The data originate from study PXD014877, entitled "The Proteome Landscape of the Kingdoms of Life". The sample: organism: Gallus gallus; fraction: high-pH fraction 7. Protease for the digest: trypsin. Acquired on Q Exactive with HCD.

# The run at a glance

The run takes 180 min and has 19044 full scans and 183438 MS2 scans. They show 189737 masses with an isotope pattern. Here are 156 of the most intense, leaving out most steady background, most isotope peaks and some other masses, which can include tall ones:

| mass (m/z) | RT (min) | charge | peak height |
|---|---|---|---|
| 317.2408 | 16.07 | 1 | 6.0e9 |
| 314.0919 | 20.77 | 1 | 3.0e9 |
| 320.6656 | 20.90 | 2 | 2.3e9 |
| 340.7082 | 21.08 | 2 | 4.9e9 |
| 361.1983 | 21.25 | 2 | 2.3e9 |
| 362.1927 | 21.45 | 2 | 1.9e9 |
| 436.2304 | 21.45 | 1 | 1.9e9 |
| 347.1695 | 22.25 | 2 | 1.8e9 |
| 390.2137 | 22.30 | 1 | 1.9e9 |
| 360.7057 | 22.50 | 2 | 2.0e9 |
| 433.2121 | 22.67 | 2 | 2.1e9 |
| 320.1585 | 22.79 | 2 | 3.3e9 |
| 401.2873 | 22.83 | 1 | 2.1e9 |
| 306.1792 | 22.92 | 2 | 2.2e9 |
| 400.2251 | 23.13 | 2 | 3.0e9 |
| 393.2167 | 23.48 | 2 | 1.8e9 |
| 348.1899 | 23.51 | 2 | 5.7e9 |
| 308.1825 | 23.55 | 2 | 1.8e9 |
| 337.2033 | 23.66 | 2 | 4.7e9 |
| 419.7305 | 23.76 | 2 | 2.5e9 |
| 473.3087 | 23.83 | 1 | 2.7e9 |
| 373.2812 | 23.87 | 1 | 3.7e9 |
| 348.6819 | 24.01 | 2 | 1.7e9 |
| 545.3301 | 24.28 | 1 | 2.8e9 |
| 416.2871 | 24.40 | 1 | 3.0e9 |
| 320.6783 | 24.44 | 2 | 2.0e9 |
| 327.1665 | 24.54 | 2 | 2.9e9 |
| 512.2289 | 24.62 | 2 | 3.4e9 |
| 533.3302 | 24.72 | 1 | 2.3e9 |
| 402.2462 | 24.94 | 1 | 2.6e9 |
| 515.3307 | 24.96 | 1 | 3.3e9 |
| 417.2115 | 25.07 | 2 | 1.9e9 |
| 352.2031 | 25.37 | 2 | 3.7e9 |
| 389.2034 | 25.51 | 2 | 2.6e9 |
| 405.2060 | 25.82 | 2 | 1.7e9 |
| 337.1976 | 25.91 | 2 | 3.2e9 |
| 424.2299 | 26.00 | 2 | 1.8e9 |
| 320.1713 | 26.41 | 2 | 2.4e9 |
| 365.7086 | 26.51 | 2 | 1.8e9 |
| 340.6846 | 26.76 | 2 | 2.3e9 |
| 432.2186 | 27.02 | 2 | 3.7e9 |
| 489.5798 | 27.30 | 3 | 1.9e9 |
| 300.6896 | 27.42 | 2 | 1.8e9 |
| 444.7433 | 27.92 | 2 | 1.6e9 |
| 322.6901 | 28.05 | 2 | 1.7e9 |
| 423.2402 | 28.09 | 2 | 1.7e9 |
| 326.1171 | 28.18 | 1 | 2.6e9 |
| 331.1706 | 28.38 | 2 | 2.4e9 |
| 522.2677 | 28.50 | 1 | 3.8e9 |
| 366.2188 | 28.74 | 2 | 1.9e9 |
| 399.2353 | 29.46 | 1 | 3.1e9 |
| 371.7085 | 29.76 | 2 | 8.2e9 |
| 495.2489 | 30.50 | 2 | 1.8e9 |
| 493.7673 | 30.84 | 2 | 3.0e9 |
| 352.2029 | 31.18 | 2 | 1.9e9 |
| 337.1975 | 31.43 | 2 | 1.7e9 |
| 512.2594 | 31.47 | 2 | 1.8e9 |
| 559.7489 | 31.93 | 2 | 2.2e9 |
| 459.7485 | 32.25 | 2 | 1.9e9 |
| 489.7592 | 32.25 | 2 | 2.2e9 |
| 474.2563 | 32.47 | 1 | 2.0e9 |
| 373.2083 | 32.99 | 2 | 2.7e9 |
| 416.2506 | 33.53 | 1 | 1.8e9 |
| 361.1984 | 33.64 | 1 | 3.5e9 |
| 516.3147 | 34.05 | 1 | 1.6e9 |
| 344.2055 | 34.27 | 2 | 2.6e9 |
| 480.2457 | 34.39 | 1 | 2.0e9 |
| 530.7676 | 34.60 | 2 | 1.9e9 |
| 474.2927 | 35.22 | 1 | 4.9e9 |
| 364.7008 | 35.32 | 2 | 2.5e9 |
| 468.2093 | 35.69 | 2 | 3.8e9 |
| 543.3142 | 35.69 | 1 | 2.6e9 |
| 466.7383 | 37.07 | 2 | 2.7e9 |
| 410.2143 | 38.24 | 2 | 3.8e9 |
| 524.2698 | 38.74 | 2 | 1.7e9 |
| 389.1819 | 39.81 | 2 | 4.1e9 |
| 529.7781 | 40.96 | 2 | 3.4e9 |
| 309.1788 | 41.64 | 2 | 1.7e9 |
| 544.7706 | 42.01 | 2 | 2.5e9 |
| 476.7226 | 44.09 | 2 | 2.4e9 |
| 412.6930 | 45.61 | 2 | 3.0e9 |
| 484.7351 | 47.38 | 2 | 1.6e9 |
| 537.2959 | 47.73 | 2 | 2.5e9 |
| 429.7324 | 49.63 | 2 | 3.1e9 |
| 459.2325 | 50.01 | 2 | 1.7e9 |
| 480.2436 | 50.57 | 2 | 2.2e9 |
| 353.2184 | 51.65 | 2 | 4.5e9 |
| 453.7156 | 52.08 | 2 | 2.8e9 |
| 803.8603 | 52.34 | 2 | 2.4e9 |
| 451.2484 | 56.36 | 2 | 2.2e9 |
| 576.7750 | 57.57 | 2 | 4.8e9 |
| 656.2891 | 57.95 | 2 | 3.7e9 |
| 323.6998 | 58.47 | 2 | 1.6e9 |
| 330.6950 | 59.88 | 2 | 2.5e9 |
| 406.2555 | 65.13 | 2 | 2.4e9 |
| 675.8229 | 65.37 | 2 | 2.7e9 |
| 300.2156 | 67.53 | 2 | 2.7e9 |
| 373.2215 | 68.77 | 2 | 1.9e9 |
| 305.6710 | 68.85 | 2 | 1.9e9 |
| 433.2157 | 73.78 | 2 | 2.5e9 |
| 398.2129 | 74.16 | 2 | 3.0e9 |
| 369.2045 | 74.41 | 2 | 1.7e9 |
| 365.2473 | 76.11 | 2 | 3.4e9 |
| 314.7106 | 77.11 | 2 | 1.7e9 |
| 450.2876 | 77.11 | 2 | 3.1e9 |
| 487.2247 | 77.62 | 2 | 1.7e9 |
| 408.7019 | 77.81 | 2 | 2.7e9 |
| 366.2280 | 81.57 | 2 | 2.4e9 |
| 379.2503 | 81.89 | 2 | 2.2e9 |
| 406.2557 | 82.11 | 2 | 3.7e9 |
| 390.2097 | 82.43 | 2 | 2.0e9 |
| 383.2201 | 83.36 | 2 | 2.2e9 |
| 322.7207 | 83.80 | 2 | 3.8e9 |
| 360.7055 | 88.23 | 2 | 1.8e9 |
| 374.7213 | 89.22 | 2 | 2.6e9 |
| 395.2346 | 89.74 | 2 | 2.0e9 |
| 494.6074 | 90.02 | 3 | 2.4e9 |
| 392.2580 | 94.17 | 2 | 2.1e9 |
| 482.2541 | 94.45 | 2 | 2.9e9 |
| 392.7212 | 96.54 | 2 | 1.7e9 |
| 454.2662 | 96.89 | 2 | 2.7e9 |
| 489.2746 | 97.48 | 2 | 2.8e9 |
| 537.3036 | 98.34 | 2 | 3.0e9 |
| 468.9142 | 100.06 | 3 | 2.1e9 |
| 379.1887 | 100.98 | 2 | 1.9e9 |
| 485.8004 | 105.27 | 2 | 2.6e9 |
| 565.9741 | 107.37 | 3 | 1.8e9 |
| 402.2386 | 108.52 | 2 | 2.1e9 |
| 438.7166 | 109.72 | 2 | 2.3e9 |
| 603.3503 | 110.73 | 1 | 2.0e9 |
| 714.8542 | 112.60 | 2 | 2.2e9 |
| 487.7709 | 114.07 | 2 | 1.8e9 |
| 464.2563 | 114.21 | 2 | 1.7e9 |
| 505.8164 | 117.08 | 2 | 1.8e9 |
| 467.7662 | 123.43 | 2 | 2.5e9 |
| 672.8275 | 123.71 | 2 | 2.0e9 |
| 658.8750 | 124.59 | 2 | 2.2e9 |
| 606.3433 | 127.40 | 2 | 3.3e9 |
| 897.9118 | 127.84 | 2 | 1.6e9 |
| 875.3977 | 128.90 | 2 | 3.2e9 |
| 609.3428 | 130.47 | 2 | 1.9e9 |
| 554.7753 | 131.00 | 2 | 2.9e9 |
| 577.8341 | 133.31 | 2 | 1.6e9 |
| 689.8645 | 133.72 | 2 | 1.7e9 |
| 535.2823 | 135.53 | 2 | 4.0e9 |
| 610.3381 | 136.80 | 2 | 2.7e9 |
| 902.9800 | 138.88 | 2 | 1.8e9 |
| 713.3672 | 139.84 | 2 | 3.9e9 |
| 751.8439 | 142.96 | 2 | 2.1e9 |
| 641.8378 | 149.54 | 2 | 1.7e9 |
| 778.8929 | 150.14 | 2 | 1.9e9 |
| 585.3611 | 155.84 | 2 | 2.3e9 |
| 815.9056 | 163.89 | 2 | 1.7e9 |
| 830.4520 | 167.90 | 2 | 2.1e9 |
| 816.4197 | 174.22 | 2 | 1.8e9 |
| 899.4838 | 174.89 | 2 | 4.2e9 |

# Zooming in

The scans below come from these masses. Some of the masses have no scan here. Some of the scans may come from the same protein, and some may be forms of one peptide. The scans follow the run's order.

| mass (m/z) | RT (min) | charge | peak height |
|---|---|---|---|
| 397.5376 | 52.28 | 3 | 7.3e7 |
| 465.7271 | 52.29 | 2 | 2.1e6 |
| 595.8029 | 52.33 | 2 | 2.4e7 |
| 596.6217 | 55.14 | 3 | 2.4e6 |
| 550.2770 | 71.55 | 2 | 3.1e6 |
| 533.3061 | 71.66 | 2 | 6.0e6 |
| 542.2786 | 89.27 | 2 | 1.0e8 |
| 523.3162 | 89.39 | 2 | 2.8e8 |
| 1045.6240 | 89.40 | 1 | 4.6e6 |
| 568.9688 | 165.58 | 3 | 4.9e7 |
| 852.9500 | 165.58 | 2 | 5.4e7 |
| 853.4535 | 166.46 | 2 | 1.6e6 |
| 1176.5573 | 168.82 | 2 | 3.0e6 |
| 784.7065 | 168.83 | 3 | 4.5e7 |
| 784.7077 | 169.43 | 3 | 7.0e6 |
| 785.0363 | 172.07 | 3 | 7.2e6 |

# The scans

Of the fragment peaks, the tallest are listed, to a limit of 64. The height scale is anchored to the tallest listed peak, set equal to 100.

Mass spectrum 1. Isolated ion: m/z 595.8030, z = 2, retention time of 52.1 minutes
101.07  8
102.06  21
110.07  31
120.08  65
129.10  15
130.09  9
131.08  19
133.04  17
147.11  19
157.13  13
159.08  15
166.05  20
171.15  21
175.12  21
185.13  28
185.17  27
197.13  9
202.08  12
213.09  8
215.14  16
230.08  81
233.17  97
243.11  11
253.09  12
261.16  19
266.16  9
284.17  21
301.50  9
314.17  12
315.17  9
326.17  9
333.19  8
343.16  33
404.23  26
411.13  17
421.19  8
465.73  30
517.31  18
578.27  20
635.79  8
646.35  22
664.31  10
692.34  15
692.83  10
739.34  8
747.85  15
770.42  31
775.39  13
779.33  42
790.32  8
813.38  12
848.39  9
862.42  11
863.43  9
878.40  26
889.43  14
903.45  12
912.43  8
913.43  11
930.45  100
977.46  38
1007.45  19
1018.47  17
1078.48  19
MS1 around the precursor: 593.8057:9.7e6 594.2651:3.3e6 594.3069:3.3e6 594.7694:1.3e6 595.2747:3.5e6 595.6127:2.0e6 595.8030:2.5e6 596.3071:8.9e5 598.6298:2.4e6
Ion assignments:
mz,ion
147.11,y1
284.17,y2
770.42,y7
930.45,y8
465.73,y8^2
261.16,b2
421.19,b3
129.10,y1-H2O
130.09,y1-NH3
266.16,y2-H2O
912.43,y8-H2O
913.43,y8-NH3
889.43,b8-H2O
233.17,a2
101.07,Q immonium
110.07,H immonium
120.08,F immonium
133.04,C(cam) immonium
Best match: FIC[Carbamidomethyl]GTQSIHK
Match probability: 0.90

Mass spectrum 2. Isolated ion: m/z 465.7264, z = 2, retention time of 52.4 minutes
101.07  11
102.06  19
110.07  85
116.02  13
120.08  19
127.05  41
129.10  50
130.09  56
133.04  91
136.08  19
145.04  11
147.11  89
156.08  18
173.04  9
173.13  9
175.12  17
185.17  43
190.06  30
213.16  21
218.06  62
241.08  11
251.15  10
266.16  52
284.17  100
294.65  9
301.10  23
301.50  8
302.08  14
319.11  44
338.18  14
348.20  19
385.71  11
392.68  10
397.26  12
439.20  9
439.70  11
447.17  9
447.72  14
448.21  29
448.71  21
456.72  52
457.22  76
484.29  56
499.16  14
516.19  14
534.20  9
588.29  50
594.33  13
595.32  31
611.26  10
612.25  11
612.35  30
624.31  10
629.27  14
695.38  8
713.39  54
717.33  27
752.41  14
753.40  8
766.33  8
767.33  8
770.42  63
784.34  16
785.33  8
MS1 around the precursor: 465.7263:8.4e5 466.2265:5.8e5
Against scan 1, this peptide measures about 260.15 Da lighter. The peaks in common include that scan's y1, y2 and y7.
Ion assignments:
mz,ion
147.11,y1
284.17,y2
397.26,y3
484.29,y4
612.35,y5
713.39,y6
770.42,y7
385.71,y7^2
218.06,b2
319.11,b3
534.20,b5
784.34,b7
392.68,b7^2
129.10,y1-H2O
130.09,y1-NH3
266.16,y2-H2O
594.33,y5-H2O
595.32,y5-NH3
695.38,y6-H2O
348.20,y6-H2O^2
752.41,y7-H2O
301.10,b3-H2O
516.19,b5-H2O
629.27,b6-H2O
766.33,b7-H2O
133.04,a1
190.06,a2
456.72,parent-H2O^2
457.22,parent-NH3^2
251.15,IH internal
338.18,SIH internal
101.07,Q immonium
110.07,H immonium
Best match: C[Carbamidomethyl]GTQSIHK
Match probability: 0.99

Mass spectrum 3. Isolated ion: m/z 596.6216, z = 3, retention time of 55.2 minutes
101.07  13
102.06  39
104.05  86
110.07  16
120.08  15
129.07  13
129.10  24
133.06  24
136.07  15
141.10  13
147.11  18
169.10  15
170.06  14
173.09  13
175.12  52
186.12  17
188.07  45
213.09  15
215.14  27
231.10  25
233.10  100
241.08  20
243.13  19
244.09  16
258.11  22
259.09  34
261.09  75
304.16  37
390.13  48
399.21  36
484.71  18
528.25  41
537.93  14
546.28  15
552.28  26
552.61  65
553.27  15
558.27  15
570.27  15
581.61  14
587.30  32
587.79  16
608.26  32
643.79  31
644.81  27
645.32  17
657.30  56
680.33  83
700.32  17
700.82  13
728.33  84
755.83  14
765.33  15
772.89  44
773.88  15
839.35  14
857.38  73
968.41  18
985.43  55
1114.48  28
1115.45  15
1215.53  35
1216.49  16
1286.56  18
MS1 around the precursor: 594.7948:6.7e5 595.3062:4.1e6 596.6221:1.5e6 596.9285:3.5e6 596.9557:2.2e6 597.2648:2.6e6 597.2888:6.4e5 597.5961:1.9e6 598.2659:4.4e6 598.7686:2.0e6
Ion assignments:
mz,ion
175.12,y1
304.16,y2
587.30,y9^2
644.81,y10^2
680.33,y11^2
772.89,y12^2
244.09,b2
101.07,Q immonium
102.06,E immonium
Best match: DQK[Carbamidomethyl]ADQDRLDLEER
Match probability: 0.40

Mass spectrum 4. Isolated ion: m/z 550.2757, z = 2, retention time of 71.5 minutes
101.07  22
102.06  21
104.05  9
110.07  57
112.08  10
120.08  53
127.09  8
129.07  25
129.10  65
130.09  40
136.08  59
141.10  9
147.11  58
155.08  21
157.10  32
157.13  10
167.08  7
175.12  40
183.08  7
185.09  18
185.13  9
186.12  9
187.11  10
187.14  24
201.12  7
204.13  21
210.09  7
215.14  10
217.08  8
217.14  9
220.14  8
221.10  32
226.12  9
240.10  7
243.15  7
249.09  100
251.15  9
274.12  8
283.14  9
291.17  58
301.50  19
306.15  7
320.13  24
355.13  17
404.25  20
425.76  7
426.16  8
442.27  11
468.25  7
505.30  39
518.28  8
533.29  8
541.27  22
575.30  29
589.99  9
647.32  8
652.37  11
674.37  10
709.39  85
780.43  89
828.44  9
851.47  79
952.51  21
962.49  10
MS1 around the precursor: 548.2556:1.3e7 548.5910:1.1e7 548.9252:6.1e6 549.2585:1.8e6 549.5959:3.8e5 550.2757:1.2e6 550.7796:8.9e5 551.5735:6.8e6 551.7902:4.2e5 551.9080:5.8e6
Ion assignments:
mz,ion
147.11,y1
204.13,y2
291.17,y3
404.25,y4
505.30,y5
652.37,y6
709.39,y7
780.43,y8
851.47,y9
952.51,y10
249.09,b2
320.13,b3
129.10,y1-H2O
130.09,y1-NH3
186.12,y2-H2O
187.11,y2-NH3
468.25,y10-NH3^2
185.09,b2-CH4SO
221.10,a2
518.28,parent-CH4SO^2
541.27,parent-H2O^2
101.07,AG-CO internal
129.07,AG internal
187.14,TI-CO internal
201.12,IS internal
215.14,TI internal
306.15,GFT internal
104.05,M immonium
120.08,F immonium
Best match: M[Oxidation]TAAGFTISGK
Match probability: 0.99

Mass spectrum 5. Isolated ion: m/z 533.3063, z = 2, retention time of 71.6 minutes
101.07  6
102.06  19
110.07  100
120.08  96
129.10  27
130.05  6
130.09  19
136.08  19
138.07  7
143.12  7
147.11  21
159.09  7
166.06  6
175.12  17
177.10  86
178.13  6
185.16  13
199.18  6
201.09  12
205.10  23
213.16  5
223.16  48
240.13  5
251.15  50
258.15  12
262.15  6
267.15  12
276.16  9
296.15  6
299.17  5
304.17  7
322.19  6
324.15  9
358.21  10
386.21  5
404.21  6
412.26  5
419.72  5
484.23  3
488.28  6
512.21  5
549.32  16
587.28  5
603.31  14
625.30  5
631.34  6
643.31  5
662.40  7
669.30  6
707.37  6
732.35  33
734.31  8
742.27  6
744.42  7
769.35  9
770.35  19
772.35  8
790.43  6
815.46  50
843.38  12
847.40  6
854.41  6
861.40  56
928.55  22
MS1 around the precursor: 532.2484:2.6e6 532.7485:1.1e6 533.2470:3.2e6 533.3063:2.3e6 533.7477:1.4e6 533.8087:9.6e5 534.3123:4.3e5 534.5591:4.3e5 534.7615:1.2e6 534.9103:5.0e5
Ion assignments:
mz,ion
147.11,y1
276.16,y2
404.21,y3
631.34,y5
744.42,y6
815.46,y7
928.55,y8
251.15,b2
322.19,b3
549.32,b5
662.40,b6
129.10,y1-H2O
130.09,y1-NH3
258.15,y2-H2O
386.21,y3-H2O
304.17,b3-H2O
223.16,a2
299.17,ALN internal
412.26,LALN internal
101.07,Q immonium
102.06,E immonium
110.07,H immonium
Best match: HLALNLQEK
Match probability: 0.99

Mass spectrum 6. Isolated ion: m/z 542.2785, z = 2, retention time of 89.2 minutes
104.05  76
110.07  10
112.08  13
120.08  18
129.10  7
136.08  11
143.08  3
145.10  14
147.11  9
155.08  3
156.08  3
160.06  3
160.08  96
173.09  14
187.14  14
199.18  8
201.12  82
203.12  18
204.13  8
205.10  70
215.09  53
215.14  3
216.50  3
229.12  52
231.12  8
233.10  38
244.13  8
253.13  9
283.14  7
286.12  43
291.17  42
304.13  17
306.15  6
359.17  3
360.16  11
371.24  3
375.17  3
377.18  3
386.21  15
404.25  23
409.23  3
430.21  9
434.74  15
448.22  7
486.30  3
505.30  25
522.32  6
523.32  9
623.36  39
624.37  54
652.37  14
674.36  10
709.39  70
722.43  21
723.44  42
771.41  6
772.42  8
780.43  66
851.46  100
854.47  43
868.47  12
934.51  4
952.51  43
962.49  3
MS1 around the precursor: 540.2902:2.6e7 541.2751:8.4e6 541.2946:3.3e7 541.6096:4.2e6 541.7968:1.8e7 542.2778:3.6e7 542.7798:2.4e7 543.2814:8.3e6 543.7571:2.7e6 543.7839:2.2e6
Compared with scan 4, this peptide measures about 15.99 Da lighter. Shared peaks include that scan's y3, y4, y5, y6, y7, y8, y9 and y10. Shifted by that mass: scan 4's b2 to 233.10, b3 to 304.13.
Ion assignments:
mz,ion
147.11,y1
204.13,y2
291.17,y3
404.25,y4
505.30,y5
652.37,y6
709.39,y7
780.43,y8
851.46,y9
952.51,y10
233.10,b2
304.13,b3
375.17,b4
129.10,y1-H2O
934.51,y10-H2O
215.09,b2-H2O
286.12,b3-H2O
205.10,a2
143.08,AA internal
145.10,TA-CO internal
155.08,TA-H2O internal
173.09,TA internal
187.14,TI-CO internal
201.12,IS internal
215.14,TI internal
244.13,TAA internal
306.15,GFT internal
377.18,AGFT internal
104.05,M immonium
120.08,F immonium
Best match: MTAAGFTISGK
Match probability: 0.99

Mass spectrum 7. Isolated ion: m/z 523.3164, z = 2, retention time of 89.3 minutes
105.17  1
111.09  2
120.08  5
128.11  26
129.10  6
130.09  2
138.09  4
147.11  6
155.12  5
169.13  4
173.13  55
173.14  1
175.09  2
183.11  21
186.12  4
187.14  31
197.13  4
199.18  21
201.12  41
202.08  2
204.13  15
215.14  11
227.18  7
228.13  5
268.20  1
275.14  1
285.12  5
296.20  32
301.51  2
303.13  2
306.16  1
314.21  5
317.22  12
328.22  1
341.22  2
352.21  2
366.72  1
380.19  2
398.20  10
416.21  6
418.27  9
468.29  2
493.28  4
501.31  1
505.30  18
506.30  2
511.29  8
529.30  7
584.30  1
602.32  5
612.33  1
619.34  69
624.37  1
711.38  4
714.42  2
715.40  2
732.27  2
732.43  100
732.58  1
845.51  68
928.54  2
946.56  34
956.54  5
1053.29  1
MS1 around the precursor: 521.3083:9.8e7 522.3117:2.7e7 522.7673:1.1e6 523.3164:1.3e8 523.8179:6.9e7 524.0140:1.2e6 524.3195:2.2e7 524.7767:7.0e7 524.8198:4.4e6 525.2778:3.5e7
Ion assignments:
mz,ion
147.11,y1
204.13,y2
317.22,y3
418.27,y4
505.30,y5
619.34,y6
732.43,y7
366.72,y7^2
845.51,y8
946.56,y9
201.12,b2
314.21,b3
129.10,y1-H2O
130.09,y1-NH3
186.12,y2-H2O
602.32,y6-NH3
714.42,y7-H2O
715.40,y7-NH3
928.54,y9-H2O
183.11,b2-H2O
296.20,b3-H2O
173.13,a2
187.14,TI-CO internal
197.13,TI-H2O internal
199.18,II-CO internal
202.08,NS internal
215.14,TI internal
227.18,II internal
228.13,IN internal
285.12,NST-H2O internal
303.13,NST internal
328.22,TII internal
341.22,IIN internal
416.21,INST internal
Best match: VTIINSTLGK
Match probability: 0.99

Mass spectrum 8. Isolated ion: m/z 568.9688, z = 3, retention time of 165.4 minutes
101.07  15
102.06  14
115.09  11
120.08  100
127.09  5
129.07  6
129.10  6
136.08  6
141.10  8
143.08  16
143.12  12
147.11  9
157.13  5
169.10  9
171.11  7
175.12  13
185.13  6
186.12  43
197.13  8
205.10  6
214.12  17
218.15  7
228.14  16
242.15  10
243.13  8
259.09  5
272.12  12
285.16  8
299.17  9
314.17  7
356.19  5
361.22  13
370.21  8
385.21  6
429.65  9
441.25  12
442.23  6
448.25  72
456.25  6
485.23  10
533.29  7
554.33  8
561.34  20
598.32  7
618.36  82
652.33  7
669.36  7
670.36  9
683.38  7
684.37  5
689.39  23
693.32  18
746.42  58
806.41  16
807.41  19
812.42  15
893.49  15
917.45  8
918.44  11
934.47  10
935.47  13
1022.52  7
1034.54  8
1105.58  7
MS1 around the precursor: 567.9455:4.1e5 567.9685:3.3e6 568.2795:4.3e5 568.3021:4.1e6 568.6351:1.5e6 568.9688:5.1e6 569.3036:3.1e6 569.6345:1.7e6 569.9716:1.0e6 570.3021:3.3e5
Ion assignments:
mz,ion
175.12,y1
361.22,y3
448.25,y4
561.34,y5
618.36,y6
689.39,y7
746.42,y8
893.49,y9
1022.52,y10
143.08,b2
242.15,b3
370.21,b4
441.25,b5
554.33,b6
683.38,b7
812.42,b8
115.09,a2
129.07,GA internal
143.12,AV-CO internal
157.13,AL-CO internal
171.11,AV internal
185.13,AL internal
205.10,FG internal
228.14,VQ internal
243.13,LE internal
259.09,EE internal
299.17,AVQ internal
314.17,ALE internal
442.23,QALE internal
101.07,Q immonium
102.06,E immonium
120.08,F immonium
Best match: AAVQALEEFGAGLSSVR
Match probability: 0.99
Another precursor seems to contribute: NVAAEIAVQLC[Carbamidomethyl]ESVAK, charge 3, m/z 567.97; its peaks: y1 147.11, b2 214.12, y2 218.15, b3 285.16, b4 356.19, b5 485.23, y5 533.29, b6 598.32, b7 669.36, y6 693.32, y7 806.41, y8 934.47

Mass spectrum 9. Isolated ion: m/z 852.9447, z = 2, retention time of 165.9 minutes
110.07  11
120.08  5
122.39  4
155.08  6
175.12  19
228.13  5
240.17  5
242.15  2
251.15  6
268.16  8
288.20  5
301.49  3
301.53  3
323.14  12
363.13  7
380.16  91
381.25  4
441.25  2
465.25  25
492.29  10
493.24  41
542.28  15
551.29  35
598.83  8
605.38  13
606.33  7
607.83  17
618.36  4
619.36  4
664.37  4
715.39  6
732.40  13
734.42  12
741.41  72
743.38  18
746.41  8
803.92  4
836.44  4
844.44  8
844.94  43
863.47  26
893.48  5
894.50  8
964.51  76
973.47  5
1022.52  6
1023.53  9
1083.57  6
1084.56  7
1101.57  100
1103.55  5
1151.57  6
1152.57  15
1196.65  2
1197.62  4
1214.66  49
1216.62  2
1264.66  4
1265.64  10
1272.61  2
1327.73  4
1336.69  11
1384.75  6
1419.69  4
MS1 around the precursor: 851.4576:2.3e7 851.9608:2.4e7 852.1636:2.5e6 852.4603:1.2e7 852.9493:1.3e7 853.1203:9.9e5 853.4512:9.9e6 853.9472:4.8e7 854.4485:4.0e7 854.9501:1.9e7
Same neutral mass as scan 8, in a different charge state. Shared peaks include scan 8's b3, b5, y1, y6, y8, y9 and y10.
Ion assignments:
mz,ion
175.12,y1
618.36,y6
746.41,y8
893.48,y9
1022.52,y10
1151.57,y11
1264.66,y12
242.15,b3
441.25,b5
844.44,parent-NH3^2
120.08,F immonium
Best match: AAVQALEEFGAGLSSVR
Match probability: 0.90

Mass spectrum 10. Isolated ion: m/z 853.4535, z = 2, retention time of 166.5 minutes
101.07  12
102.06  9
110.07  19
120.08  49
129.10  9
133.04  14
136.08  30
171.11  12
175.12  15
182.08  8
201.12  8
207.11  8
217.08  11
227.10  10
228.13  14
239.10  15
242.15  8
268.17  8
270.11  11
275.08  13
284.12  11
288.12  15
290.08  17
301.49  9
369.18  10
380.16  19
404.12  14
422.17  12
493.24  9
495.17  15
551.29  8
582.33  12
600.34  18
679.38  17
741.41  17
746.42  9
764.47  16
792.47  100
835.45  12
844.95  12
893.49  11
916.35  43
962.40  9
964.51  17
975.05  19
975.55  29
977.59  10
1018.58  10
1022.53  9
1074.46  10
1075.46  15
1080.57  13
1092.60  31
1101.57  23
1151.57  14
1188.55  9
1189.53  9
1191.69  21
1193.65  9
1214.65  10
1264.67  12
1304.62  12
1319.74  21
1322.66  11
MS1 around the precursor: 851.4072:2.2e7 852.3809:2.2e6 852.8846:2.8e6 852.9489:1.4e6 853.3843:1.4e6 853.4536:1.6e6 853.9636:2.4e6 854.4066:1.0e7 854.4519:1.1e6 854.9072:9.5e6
Ion assignments:
mz,ion
175.12,y1
746.42,y8
893.49,y9
1022.53,y10
1151.57,y11
1264.67,y12
242.15,b3
600.34,y6-H2O
101.07,Q immonium
102.06,E immonium
120.08,F immonium
Best match: AAVQALEEFGAGLSSVR at M+1
Match probability: 0.90

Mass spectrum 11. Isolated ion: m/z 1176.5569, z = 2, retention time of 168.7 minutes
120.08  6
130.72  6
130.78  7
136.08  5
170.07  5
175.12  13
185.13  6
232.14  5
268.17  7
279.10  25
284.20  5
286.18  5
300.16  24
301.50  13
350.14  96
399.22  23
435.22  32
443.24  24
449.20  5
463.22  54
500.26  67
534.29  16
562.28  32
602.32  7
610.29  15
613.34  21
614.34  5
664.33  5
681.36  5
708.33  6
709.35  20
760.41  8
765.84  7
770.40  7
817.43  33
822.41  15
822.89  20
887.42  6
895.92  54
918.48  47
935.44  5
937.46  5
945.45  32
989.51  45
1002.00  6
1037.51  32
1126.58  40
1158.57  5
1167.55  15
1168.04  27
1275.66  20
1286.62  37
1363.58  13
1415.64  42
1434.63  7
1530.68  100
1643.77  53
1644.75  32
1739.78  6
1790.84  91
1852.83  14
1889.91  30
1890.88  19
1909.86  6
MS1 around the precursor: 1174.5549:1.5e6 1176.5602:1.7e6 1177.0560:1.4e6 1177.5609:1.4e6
Ion assignments:
mz,ion
175.12,y1
232.14,y2
443.24,y4
500.26,y5
613.34,y6
760.41,y7
817.43,y8
918.48,y9
989.51,y10
1126.58,y11
1286.62,y12
1415.64,y13
708.33,y13^2
1530.68,y14
765.84,y14^2
1643.77,y15
1790.84,y16
895.92,y16^2
1889.91,y17
945.45,y17^2
1002.00,y18^2
1037.51,y19^2
279.10,b2
350.14,b3
463.22,b4
562.28,b5
709.35,b6
937.46,b8
1363.58,b11
1434.63,b12
1739.78,b15
1852.83,b16
1909.86,b17
435.22,a4
534.29,a5
681.36,a6
1167.55,parent-H2O^2
1168.04,parent-NH3^2
185.13,AL internal
268.17,LGP internal
284.20,ALV internal
300.16,DAL internal
399.22,DALV internal
120.08,F immonium
136.08,Y immonium
Best match: YDALVFIDEC[Carbamidomethyl]HATGFLGPNGR
Match probability: 0.99

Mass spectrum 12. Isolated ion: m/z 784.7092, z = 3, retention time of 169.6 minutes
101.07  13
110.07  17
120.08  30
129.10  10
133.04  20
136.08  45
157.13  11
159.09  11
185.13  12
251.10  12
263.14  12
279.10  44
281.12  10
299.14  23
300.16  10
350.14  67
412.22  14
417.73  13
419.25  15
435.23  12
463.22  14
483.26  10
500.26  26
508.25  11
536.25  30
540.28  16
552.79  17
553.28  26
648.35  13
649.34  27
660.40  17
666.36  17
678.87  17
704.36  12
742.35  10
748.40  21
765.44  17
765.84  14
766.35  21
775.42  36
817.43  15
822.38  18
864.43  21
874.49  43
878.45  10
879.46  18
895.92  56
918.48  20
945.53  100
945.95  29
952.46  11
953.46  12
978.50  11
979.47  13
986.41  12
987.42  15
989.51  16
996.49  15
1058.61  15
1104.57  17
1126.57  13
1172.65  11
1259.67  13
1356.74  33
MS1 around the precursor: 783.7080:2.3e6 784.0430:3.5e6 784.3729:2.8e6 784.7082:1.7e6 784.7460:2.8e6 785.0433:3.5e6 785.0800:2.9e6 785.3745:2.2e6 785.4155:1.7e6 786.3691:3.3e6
Same neutral mass as scan 11, in a different charge state. The peaks in common include that scan's b4, y5, y8, y9, y10, y11, y14^2 and y16^2.
Ion assignments:
mz,ion
500.26,y5
817.43,y8
918.48,y9
989.51,y10
1126.57,y11
765.84,y14^2
822.38,y15^2
895.92,y16^2
279.10,b2
350.14,b3
463.22,b4
251.10,a2
300.16,DAL internal
110.07,H immonium
120.08,F immonium
133.04,C(cam) immonium
136.08,Y immonium
Best match: YDALVFIDEC[Carbamidomethyl]HATGFLGPNGR
Match probability: 0.99

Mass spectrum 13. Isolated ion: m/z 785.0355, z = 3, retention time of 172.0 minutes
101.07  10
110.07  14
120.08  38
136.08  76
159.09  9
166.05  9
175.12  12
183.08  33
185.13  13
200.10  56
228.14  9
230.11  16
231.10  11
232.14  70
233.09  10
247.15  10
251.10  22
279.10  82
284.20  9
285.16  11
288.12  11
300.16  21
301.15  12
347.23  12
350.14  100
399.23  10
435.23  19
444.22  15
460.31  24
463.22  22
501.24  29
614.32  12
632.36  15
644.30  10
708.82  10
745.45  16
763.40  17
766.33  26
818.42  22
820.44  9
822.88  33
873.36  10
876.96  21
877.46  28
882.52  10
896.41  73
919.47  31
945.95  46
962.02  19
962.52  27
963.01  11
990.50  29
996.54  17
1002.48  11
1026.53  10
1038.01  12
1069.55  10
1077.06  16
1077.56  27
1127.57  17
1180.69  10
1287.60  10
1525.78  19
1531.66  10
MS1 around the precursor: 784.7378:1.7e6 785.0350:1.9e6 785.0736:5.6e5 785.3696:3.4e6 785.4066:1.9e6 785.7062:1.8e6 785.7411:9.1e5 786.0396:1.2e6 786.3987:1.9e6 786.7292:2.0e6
Against scan 12, this peptide measures about 0.98 Da heavier. Recurring here: that scan's b2, b3 and b4. Shifted by that mass: scan 12's y5 to 501.24, y8 to 818.42, y9 to 919.47, y10 to 990.50, y11 to 1127.57.
Ion assignments:
mz,ion
175.12,y1
232.14,y2
444.22,y4
501.24,y5
614.32,y6
818.42,y8
919.47,y9
990.50,y10
1127.57,y11
1287.60,y12
644.30,y12^2
708.82,y13^2
1531.66,y14
766.33,y14^2
822.88,y15^2
896.41,y16^2
945.95,y17^2
1002.48,y18^2
1038.01,y19^2
279.10,b2
350.14,b3
463.22,b4
251.10,a2
435.23,a4
185.13,AL internal
230.11,ATG internal
247.15,VF internal
284.20,ALV internal
300.16,DAL internal
399.23,DALV internal
110.07,H immonium
120.08,F immonium
136.08,Y immonium
Best match: YDALVFIDEC[Carbamidomethyl]HATGFLGPN[Deamidated]GR
Match probability: 0.99

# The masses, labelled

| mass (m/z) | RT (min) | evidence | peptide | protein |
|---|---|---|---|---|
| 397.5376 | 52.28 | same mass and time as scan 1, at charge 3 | FIC[Carbamidomethyl]GTQSIHK | GCAT |
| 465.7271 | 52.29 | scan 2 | C[Carbamidomethyl]GTQSIHK | GCAT |
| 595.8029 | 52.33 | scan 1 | FIC[Carbamidomethyl]GTQSIHK | GCAT |
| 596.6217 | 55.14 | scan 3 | DQK[Carbamidomethyl]ADQDRLDLEER (only a guess) | SMC1A, if the peptide is right |
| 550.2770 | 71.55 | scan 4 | M[Oxidation]TAAGFTISGK | GCAT |
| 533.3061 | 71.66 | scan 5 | HLALNLQEK | SMC1A |
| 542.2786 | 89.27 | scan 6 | MTAAGFTISGK | GCAT |
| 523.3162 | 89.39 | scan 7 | VTIINSTLGK | GCAT |
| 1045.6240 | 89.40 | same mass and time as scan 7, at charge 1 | VTIINSTLGK | GCAT |
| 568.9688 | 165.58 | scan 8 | AAVQALEEFGAGLSSVR | GCAT |
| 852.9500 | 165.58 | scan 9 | AAVQALEEFGAGLSSVR | GCAT |
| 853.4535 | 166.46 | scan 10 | AAVQALEEFGAGLSSVR at M+1 | GCAT |
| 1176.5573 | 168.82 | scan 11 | YDALVFIDEC[Carbamidomethyl]HATGFLGPNGR | GCAT |
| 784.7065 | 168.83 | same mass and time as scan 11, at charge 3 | YDALVFIDEC[Carbamidomethyl]HATGFLGPNGR | GCAT |
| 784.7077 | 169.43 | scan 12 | YDALVFIDEC[Carbamidomethyl]HATGFLGPNGR | GCAT |
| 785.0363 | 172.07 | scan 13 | YDALVFIDEC[Carbamidomethyl]HATGFLGPN[Deamidated]GR | GCAT |

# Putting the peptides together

- Scans 1, 2, 4, 6, 7, 8, 9, 10, 11, 12 and 13: 6 peptides of 2-amino-3-ketobutyrate coenzyme A ligase, mitochondrial (GCAT, A0A8V0YA85). These scans cover residues 87-113, 224-244, 256-265 and 334-344 of its 419 residues.